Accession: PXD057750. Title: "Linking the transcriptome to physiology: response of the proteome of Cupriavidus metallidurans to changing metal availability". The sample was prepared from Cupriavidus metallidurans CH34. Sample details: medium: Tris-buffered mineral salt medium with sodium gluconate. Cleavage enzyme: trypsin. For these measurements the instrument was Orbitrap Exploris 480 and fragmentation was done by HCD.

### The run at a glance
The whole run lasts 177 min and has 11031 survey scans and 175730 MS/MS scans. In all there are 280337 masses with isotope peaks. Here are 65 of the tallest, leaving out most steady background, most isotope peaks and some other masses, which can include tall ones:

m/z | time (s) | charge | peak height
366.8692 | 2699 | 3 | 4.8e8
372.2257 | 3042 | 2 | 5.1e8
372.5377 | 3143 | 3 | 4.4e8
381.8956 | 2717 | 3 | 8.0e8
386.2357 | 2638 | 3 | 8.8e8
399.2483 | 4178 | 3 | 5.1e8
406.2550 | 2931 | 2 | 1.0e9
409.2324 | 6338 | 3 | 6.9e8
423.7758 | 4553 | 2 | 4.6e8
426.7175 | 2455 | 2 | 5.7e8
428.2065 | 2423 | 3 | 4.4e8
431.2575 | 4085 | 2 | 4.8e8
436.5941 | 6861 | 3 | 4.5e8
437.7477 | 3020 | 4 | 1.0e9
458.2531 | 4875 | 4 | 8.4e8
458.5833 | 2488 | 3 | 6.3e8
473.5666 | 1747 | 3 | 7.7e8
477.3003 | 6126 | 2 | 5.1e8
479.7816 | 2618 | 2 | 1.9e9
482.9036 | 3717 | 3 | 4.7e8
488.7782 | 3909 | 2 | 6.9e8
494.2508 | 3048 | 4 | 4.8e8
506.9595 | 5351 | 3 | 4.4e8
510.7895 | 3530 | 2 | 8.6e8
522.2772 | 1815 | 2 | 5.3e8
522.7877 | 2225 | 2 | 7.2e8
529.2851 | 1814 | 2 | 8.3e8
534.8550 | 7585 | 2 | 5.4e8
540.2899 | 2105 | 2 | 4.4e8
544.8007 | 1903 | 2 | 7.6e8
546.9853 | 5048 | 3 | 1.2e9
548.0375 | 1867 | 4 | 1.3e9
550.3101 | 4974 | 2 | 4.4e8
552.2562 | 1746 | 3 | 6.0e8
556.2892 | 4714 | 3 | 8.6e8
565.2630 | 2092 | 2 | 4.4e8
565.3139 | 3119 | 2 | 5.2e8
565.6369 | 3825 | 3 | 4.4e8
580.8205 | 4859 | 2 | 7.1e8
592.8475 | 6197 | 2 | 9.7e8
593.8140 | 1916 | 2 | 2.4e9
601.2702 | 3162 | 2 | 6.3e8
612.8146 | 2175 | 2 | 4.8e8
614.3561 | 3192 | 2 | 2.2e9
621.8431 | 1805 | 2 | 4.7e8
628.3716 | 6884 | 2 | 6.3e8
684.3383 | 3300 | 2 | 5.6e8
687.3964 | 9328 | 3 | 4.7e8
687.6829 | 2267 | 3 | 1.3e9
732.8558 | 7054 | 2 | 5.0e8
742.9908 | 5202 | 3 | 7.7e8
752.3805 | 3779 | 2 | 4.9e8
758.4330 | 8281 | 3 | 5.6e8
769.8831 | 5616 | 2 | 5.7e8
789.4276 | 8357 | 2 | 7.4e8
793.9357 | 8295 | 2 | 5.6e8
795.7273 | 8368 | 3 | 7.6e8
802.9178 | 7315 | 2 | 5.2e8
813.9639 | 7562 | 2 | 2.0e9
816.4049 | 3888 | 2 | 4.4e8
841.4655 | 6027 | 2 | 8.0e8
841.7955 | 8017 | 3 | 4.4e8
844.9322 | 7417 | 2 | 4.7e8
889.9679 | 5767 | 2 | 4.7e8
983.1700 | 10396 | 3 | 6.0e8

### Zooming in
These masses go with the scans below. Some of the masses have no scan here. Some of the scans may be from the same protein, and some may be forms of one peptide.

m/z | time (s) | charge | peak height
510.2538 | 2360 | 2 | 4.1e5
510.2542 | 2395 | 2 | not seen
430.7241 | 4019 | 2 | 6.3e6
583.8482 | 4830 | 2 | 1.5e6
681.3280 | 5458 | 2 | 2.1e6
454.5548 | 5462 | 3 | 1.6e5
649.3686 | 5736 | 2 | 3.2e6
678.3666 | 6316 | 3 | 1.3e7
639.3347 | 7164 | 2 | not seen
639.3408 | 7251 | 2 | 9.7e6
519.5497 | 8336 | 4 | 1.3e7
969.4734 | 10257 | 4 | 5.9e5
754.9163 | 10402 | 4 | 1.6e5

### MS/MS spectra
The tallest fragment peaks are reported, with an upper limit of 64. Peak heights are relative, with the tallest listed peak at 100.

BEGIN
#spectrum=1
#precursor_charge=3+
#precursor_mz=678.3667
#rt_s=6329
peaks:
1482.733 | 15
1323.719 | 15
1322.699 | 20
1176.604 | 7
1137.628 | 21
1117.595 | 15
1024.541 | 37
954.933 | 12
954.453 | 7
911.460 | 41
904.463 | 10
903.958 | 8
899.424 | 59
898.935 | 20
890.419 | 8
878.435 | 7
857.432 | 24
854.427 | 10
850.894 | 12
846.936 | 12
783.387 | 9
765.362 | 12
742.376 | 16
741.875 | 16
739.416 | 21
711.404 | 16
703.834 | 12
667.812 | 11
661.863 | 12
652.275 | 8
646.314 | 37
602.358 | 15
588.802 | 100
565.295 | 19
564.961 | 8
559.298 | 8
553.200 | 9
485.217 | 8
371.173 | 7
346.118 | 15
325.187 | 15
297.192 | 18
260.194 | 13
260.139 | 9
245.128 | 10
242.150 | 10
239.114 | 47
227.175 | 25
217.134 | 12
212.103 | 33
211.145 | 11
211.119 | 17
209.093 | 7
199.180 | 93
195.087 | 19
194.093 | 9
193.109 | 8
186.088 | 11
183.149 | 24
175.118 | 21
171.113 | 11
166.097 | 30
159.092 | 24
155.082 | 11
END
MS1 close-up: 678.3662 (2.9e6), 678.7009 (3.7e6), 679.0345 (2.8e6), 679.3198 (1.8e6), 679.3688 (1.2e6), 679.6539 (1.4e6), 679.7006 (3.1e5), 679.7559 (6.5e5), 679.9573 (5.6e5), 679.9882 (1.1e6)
Call: ILGGPLC(+57.02)GQILGDHGADVLK [99%]
Protein: L-carnitine dehydratase/bile acid-inducible protein F (Rmet_5895, Q1LAS2)
Assigned peaks:
260.19 → y2
602.36 → y6
739.42 → y7
854.43 → y8
911.46 → y9
1024.54 → y10
1137.63 → y11
1322.70 → y13
661.86 → y13++
1482.73 → y14
741.88 → y14++
846.94 → y16++
903.96 → y18++
227.18 → b2
878.44 → b18-H2O++
199.18 → a2
212.10 → int GGP
325.19 → int LGGP
346.12 → int C(+57.02)GQ
371.17 → int PLC(+57.02)
742.38 → y14++ iso1
904.46 → y18++ iso1

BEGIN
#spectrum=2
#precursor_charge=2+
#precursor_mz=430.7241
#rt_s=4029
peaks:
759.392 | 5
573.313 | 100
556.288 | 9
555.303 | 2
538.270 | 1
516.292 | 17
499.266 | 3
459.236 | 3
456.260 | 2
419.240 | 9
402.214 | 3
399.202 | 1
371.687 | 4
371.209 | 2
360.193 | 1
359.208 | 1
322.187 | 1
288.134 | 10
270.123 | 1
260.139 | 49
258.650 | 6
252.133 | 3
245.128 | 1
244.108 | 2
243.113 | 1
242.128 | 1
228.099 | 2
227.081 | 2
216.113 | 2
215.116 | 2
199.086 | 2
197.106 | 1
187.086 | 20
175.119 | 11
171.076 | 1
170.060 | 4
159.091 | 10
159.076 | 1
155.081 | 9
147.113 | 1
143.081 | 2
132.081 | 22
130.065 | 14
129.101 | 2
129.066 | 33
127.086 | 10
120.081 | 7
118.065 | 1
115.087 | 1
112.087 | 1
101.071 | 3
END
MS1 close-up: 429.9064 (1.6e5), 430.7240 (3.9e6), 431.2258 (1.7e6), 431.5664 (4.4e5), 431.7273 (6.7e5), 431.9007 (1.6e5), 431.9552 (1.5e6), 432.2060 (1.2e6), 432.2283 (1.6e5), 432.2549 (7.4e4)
Call: TWGPPFR [99%]
Protein: L-carnitine dehydratase/bile acid-inducible protein F (Rmet_5895, Q1LAS2)
Assigned peaks:
175.12 → y1
322.19 → y2
419.24 → y3
516.29 → y4
258.65 → y4++
573.31 → y5
759.39 → y6
288.13 → b2
402.21 → y3-NH3
499.27 → y4-NH3
556.29 → y5-NH3
371.69 → y6-NH3++
270.12 → b2-H2O
260.14 → a2
127.09 → int GP-CO
155.08 → int GP
216.11 → int WG-CO
244.11 → int WG
245.13 → int PF
252.13 → int GPP
399.20 → int GPPF
112.09 → imm R-NH3
120.08 → imm F
159.09 → imm W

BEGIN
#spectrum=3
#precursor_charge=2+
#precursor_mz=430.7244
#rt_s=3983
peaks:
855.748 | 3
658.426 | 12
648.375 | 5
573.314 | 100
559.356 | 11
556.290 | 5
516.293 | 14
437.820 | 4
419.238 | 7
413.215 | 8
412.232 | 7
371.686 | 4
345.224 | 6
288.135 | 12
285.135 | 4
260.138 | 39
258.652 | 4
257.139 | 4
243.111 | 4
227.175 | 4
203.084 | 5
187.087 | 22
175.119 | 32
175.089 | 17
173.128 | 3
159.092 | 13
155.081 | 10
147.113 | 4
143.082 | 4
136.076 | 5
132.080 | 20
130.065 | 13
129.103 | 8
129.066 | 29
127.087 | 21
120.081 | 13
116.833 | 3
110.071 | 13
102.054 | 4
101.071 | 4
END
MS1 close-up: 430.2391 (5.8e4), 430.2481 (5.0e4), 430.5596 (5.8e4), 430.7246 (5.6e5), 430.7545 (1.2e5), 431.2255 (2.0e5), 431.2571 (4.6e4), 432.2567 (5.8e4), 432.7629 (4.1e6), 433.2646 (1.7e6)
The same precursor as scan 2. The peaks in common include that scan's b2, y1, y3, y4, y4++ and y5.
Call: TWGPPFR [90%]
Protein: L-carnitine dehydratase/bile acid-inducible protein F (Rmet_5895, Q1LAS2)
Assigned peaks:
175.12 → y1
419.24 → y3
516.29 → y4
258.65 → y4++
573.31 → y5
288.14 → b2
556.29 → y5-NH3
371.69 → y6-NH3++
260.14 → a2
127.09 → int GP-CO
155.08 → int GP
120.08 → imm F
159.09 → imm W

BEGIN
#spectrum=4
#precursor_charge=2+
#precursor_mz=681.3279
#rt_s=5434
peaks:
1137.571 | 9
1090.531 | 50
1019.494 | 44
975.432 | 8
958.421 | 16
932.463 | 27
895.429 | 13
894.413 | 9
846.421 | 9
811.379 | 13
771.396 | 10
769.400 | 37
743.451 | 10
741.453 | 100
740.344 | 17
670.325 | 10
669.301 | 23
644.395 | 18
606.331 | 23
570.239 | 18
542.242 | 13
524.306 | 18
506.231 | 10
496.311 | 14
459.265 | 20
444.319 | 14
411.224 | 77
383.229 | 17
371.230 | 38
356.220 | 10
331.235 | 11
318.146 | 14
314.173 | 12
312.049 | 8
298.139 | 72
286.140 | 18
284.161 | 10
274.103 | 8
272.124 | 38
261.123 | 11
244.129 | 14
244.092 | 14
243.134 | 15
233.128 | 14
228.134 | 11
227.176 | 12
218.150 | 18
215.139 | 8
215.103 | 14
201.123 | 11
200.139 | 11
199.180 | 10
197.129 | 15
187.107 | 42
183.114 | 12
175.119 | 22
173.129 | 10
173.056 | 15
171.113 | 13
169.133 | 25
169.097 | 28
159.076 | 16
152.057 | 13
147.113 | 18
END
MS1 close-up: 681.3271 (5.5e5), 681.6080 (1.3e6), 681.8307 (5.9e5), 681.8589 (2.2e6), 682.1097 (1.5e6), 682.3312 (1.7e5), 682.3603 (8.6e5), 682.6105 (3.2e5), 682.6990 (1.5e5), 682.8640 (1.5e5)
Call: DGVASYYFGLNR [99%]
Protein: L-carnitine dehydratase/bile acid-inducible protein F (Rmet_5895, Q1LAS2)
Assigned peaks:
175.12 → y1
459.27 → y4
606.33 → y5
769.40 → y6
932.46 → y7
1019.49 → y8
1090.53 → y9
173.06 → b2
272.12 → b3
244.13 → a3
228.13 → int GVA
Probable second peptide in the scan: DVAM(+15.99)HVAAM(+15.99)KPVSLSADQVPAELIAK (4+, m/z 681.61): y1 147.11, b2 215.10, y2 218.15, b3 286.14, y3 331.24, y4 444.32, y6 644.40, b6 669.30, b7 740.34, y7 741.45, b8 811.38

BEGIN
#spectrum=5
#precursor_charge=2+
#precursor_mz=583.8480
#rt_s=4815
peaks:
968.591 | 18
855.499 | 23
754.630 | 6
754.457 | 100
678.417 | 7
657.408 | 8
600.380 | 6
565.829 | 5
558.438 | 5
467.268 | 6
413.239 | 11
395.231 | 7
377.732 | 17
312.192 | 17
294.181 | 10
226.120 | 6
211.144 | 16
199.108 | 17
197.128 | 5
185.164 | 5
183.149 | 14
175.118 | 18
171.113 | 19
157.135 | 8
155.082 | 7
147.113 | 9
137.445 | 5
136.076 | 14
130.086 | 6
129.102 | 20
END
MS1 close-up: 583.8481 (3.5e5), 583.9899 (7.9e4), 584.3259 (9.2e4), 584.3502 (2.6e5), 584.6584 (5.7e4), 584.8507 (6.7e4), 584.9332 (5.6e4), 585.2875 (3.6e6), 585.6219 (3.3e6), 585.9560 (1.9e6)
Call: TPLTPGALAGIR [99%]
Protein: L-carnitine dehydratase/bile acid-inducible protein F (Rmet_5895, Q1LAS2)
Assigned peaks:
175.12 → y1
600.38 → y6
657.41 → y7
754.46 → y8
377.73 → y8++
855.50 → y9
968.59 → y10
199.11 → b2
312.19 → b3
413.24 → b4
294.18 → b3-H2O
395.23 → b4-H2O
171.11 → a2
155.08 → int PG
183.15 → int PL-CO
211.14 → int PL
226.12 → int PGA

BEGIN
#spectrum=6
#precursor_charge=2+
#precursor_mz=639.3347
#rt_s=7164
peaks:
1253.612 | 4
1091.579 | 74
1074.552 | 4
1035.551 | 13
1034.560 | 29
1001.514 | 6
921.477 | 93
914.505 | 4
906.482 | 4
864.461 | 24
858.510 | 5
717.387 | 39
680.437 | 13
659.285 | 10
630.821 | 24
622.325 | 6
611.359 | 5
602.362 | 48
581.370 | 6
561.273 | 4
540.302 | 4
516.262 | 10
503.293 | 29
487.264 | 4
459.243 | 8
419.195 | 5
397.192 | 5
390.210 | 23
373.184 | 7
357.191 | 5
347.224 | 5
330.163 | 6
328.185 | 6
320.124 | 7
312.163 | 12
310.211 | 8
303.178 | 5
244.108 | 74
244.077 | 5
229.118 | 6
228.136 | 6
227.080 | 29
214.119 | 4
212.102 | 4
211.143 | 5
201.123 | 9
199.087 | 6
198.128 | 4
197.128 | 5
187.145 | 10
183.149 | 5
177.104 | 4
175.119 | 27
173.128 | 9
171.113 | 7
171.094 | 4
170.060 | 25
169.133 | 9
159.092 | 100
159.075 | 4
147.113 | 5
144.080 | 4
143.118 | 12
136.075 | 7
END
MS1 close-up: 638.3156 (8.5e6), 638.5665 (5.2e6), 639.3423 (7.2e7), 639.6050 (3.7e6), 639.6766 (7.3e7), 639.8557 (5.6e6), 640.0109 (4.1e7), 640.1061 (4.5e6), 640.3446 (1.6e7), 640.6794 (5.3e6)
Call: WGLGFDVLSQR [99%]
Protein: L-carnitine dehydratase/bile acid-inducible protein F (Rmet_5895, Q1LAS2)
Assigned peaks:
175.12 → y1
303.18 → y2
390.21 → y3
503.29 → y4
602.36 → y5
717.39 → y6
864.46 → y7
921.48 → y8
1034.56 → y9
1091.58 → y10
244.11 → b2
357.19 → b3
373.18 → y3-NH3
1074.55 → y10-NH3
630.82 → p-NH3++
143.12 → int GL-CO
171.11 → int GL
173.13 → int LS-CO
201.12 → int LS
228.14 → int GLG
320.12 → int GFD
328.19 → int DVL
419.20 → int GFDV
159.09 → imm W

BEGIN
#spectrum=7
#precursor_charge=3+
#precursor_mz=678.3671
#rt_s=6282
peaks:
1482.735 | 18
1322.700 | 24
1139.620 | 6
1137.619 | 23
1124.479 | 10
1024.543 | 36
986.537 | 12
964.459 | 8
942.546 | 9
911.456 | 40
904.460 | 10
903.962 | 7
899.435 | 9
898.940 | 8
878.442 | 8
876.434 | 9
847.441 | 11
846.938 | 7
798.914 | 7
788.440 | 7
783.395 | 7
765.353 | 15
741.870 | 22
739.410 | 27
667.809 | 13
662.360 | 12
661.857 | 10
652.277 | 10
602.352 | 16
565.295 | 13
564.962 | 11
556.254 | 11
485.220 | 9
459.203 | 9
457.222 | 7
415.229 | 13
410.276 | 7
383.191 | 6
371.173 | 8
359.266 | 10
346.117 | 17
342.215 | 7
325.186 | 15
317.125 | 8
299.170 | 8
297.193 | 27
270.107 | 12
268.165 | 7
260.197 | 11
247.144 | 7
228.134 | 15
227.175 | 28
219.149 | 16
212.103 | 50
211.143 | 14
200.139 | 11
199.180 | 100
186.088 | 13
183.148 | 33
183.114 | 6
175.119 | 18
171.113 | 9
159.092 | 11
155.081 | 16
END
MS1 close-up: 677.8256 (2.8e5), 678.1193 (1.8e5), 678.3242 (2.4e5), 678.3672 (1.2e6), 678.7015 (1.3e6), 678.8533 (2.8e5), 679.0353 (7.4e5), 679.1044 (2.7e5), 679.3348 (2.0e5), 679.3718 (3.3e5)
Same precursor as scan 1. The peaks in common include scan 1's y10, y11, y13, y13++, y14, y14++, y16++ and y18++.
Call: ILGGPLC(+57.02)GQILGDHGADVLK [99%]
Protein: L-carnitine dehydratase/bile acid-inducible protein F (Rmet_5895, Q1LAS2)
Assigned peaks:
260.20 → y2
359.27 → y3
602.35 → y6
739.41 → y7
911.46 → y9
1024.54 → y10
1137.62 → y11
1322.70 → y13
661.86 → y13++
1482.74 → y14
741.87 → y14++
846.94 → y16++
903.96 → y18++
227.18 → b2
199.18 → a2
155.08 → int GP
171.11 → int LG
183.15 → int PL-CO
186.09 → int GQ
211.14 → int PL
212.10 → int GGP
228.13 → int LGG
268.17 → int GPL
299.17 → int GQI
325.19 → int LGGP
346.12 → int C(+57.02)GQ
371.17 → int PLC(+57.02)
459.20 → int LC(+57.02)GQ
556.25 → int PLC(+57.02)GQ
662.36 → y13++ iso1
847.44 → y16++ iso1
904.46 → y18++ iso1

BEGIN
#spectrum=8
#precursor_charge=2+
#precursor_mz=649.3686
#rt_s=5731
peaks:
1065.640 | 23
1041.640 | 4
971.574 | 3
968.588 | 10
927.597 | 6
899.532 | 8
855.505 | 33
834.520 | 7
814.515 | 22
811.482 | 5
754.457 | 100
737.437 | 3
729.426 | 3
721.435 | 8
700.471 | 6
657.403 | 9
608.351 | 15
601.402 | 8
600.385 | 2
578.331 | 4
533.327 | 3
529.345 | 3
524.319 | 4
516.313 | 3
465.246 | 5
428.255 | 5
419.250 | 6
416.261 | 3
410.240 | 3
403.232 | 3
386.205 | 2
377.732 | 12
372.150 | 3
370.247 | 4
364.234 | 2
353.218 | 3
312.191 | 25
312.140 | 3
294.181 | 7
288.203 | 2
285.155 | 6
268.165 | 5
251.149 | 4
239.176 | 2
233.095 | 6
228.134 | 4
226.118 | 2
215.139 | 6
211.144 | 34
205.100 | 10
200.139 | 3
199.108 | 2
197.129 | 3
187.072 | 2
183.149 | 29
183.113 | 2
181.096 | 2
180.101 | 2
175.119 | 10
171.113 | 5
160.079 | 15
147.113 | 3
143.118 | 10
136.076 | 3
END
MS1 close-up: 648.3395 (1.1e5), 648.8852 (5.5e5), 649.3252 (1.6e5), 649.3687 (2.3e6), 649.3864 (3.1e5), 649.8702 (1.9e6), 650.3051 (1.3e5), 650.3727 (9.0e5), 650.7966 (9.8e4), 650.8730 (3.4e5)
Relative to scan 5, the neutral mass is about 131.04 Da heavier. Shared peaks include scan 5's y1, y6, y7, y8, y8++, y9 and y10.
Call: MTPLTPGALAGIR [99%]
Protein: L-carnitine dehydratase/bile acid-inducible protein F (Rmet_5895, Q1LAS2)
Assigned peaks:
175.12 → y1
288.20 → y2
416.26 → y4
529.35 → y5
600.39 → y6
657.40 → y7
754.46 → y8
377.73 → y8++
855.51 → y9
428.26 → y9++
968.59 → y10
1065.64 → y11
533.33 → y11++
233.10 → b2
737.44 → y8-NH3
419.25 → y9-H2O++
524.32 → y11-H2O++
312.14 → b3-H2O
205.10 → a2
143.12 → int GI-CO
171.11 → int GI
181.10 → int TP-H2O
183.15 → int PL-CO
197.13 → int LT-H2O
199.11 → int TP
211.14 → int PL
215.14 → int LT
226.12 → int PGA
294.18 → int TPL-H2O
312.19 → int TPL
410.24 → int PGALA
Probable second peptide in the scan: AGENINVTLVLR (2+, m/z 649.87): b4 372.15, y5 601.40, y6 700.47, y7 814.52, y8 927.60, y9 1041.64

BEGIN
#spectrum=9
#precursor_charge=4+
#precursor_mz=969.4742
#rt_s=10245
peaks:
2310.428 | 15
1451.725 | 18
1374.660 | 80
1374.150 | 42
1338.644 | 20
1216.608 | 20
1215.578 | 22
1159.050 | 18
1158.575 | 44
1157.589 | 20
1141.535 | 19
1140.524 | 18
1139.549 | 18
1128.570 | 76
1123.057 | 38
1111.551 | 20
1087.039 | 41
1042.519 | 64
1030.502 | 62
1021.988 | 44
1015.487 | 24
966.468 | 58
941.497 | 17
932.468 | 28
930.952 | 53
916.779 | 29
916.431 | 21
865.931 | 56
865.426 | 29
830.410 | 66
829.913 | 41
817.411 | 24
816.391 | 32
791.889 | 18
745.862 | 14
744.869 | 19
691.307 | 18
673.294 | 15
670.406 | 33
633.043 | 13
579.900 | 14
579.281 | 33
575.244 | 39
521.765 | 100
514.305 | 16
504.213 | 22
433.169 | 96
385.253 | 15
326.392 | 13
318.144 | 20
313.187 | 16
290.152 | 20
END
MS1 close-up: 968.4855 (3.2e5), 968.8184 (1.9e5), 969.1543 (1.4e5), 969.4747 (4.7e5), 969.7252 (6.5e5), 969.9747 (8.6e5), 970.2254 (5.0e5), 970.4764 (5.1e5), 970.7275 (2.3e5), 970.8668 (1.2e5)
Call: VSGFGADGPLGGLPGYDAAIQAMAGIMSIN(+0.98)GEADREPLR [90%]
Protein: L-carnitine dehydratase/bile acid-inducible protein F (Rmet_5895, Q1LAS2)
Assigned peaks:
385.25 → y3
514.31 → y4
670.41 → y5
1042.52 → y9
521.77 → y9++
579.28 → y10++
744.87 → y13++
829.91 → y15++
865.43 → y16++
930.95 → y17++
966.47 → y18++
1030.50 → y19++
1087.04 → y20++
1215.58 → y23++
1374.15 → y26++
916.43 → y26+++
691.31 → b8
1015.49 → b12
1128.57 → b13
1139.55 → y10-H2O
1140.52 → y10-NH3
1021.99 → y19-NH3++
673.29 → b8-H2O
313.19 → int AIQ
318.14 → int PGY
433.17 → int PGYD
504.21 → int PGYDA
575.24 → int PGYDAA
830.41 → y15++ iso1
865.93 → y16++ iso1
1141.54 → y10-NH3 iso1
1374.66 → y26++ iso1

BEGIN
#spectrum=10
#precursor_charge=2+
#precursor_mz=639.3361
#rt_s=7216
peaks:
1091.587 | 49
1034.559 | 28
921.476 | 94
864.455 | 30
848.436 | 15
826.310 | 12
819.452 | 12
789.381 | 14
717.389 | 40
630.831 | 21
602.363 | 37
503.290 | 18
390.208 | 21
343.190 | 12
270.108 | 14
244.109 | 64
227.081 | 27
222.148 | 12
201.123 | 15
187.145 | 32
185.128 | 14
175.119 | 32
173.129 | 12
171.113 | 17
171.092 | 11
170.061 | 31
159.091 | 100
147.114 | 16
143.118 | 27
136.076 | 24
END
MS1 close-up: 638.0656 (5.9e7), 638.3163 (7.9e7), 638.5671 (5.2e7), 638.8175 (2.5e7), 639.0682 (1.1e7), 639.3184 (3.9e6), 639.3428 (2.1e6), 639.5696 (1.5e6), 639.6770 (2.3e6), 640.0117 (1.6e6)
The same precursor as scan 6. Recurring here: scan 6's y3, y4, y5, y6, y7, y8, y9 and y10.
Call: WGLGFDVLSQR [99%]
Protein: L-carnitine dehydratase/bile acid-inducible protein F (Rmet_5895, Q1LAS2)
Assigned peaks:
175.12 → y1
390.21 → y3
503.29 → y4
602.36 → y5
717.39 → y6
864.46 → y7
921.48 → y8
1034.56 → y9
1091.59 → y10
244.11 → b2
630.83 → p-NH3++
143.12 → int GL-CO
171.11 → int GL
173.13 → int LS-CO
201.12 → int LS
159.09 → imm W

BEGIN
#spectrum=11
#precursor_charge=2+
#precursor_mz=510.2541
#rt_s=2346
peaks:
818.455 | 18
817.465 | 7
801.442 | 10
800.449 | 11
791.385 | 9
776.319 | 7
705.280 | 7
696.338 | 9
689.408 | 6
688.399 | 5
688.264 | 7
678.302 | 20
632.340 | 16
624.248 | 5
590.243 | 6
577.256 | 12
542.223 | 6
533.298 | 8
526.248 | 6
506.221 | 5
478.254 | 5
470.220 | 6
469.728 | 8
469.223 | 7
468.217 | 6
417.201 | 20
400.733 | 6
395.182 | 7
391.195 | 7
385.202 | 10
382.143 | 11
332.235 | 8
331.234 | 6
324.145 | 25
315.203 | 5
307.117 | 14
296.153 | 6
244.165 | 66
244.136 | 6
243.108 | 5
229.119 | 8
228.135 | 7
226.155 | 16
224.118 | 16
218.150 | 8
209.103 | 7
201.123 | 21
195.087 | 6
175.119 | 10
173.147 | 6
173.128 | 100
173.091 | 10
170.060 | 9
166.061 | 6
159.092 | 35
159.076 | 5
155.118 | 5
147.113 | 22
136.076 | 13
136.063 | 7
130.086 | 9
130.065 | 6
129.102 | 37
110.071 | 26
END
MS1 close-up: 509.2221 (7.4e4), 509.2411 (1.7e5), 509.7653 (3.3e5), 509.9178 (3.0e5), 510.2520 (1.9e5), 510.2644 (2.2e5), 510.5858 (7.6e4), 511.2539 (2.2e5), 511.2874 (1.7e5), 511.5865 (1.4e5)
Call: LDLTADTDR [90%]
Protein: L-carnitine dehydratase/bile acid-inducible protein F (Rmet_5895, Q1LAS2)
Assigned peaks:
175.12 → y1
391.20 → y3
506.22 → y4
577.26 → y5
678.30 → y6
791.39 → y7
229.12 → b2
201.12 → a2

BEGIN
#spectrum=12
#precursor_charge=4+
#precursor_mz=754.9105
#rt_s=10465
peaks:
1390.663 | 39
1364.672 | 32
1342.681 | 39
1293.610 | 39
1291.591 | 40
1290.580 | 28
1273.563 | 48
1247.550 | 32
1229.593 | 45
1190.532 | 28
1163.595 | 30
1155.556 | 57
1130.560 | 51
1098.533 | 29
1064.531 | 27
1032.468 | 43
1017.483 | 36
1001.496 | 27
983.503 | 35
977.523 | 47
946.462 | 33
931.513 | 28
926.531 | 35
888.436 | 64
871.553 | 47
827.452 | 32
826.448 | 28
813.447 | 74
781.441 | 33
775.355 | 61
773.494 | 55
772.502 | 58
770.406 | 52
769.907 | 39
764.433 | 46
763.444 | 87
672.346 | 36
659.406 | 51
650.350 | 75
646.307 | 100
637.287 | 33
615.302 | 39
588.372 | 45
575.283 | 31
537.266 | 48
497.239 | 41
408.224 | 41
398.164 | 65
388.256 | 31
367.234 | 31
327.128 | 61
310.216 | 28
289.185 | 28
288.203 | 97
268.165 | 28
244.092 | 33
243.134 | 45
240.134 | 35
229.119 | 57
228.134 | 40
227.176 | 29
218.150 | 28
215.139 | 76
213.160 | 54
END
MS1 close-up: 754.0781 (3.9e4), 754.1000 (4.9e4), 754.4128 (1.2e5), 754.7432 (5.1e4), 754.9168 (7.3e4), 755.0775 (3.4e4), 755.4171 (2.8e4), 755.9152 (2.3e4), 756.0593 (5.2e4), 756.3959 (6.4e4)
Call: LDLTADTDREVLLTLLADADVLIENFK [90%]
Protein: L-carnitine dehydratase/bile acid-inducible protein F (Rmet_5895, Q1LAS2)
Assigned peaks:
408.22 → y3
537.27 → y4
650.35 → y5
763.44 → y6
977.52 → y8
1163.60 → y10
781.44 → y14++
229.12 → b2
1001.50 → b9
1229.59 → b11
615.30 → b11++
1342.68 → b12
769.91 → b14-H2O++
770.41 → b14-NH3++
826.45 → b15-H2O++

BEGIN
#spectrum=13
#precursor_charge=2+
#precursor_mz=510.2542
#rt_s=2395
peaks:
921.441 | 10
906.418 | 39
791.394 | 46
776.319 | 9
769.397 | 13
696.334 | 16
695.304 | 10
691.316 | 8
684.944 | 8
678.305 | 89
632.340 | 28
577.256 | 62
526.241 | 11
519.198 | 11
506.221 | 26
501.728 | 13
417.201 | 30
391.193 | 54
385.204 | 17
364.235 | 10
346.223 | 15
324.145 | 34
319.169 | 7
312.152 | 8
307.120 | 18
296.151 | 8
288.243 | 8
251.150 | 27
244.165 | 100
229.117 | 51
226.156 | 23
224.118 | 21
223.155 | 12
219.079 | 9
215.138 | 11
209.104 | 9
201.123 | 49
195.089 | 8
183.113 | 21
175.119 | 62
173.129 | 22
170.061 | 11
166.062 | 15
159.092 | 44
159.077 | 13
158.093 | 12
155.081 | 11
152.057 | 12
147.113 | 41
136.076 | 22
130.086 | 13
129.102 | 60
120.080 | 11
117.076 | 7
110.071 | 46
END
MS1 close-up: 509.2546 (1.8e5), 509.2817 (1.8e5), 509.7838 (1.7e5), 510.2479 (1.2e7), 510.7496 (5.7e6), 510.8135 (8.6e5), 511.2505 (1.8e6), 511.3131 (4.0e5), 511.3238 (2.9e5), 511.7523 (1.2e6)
Same precursor as scan 11. Shared peaks include scan 11's b2, y1, y3, y4, y5, y6 and y7.
Call: LDLTADTDR [99%]
Protein: L-carnitine dehydratase/bile acid-inducible protein F (Rmet_5895, Q1LAS2)
Assigned peaks:
175.12 → y1
391.19 → y3
506.22 → y4
577.26 → y5
678.31 → y6
791.39 → y7
906.42 → y8
229.12 → b2
158.09 → y1-NH3
201.12 → a2

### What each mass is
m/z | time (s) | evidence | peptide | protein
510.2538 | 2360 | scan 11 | LDLTADTDR | L-carnitine dehydratase/bile acid-inducible protein F (Q1LAS2)
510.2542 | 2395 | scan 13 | LDLTADTDR | L-carnitine dehydratase/bile acid-inducible protein F (Q1LAS2)
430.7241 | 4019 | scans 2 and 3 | TWGPPFR | L-carnitine dehydratase/bile acid-inducible protein F (Q1LAS2)
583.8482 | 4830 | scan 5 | TPLTPGALAGIR | L-carnitine dehydratase/bile acid-inducible protein F (Q1LAS2)
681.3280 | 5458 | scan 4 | DGVASYYFGLNR | L-carnitine dehydratase/bile acid-inducible protein F (Q1LAS2)
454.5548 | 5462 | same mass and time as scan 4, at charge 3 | DGVASYYFGLNR | L-carnitine dehydratase/bile acid-inducible protein F (Q1LAS2)
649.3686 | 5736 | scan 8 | MTPLTPGALAGIR | L-carnitine dehydratase/bile acid-inducible protein F (Q1LAS2)
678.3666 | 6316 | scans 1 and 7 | ILGGPLC(+57.02)GQILGDHGADVLK | L-carnitine dehydratase/bile acid-inducible protein F (Q1LAS2)
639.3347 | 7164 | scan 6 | WGLGFDVLSQR | L-carnitine dehydratase/bile acid-inducible protein F (Q1LAS2)
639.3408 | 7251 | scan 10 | WGLGFDVLSQR | L-carnitine dehydratase/bile acid-inducible protein F (Q1LAS2)
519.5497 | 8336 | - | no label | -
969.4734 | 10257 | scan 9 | VSGFGADGPLGGLPGYDAAIQAMAGIMSIN(+0.98)GEADREPLR | L-carnitine dehydratase/bile acid-inducible protein F (Q1LAS2)
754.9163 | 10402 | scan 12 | LDLTADTDREVLLTLLADADVLIENFK | L-carnitine dehydratase/bile acid-inducible protein F (Q1LAS2)

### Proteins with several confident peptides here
- Scans 1, 2, 3, 4, 5, 6, 7, 8, 9, 10, 11, 12 and 13: 9 peptides of L-carnitine dehydratase/bile acid-inducible protein F (Rmet_5895, Q1LAS2). These scans cover residues 1-13, 20-39, 50-68, 75-101, 108-118 and 127-165 of its 379 residues.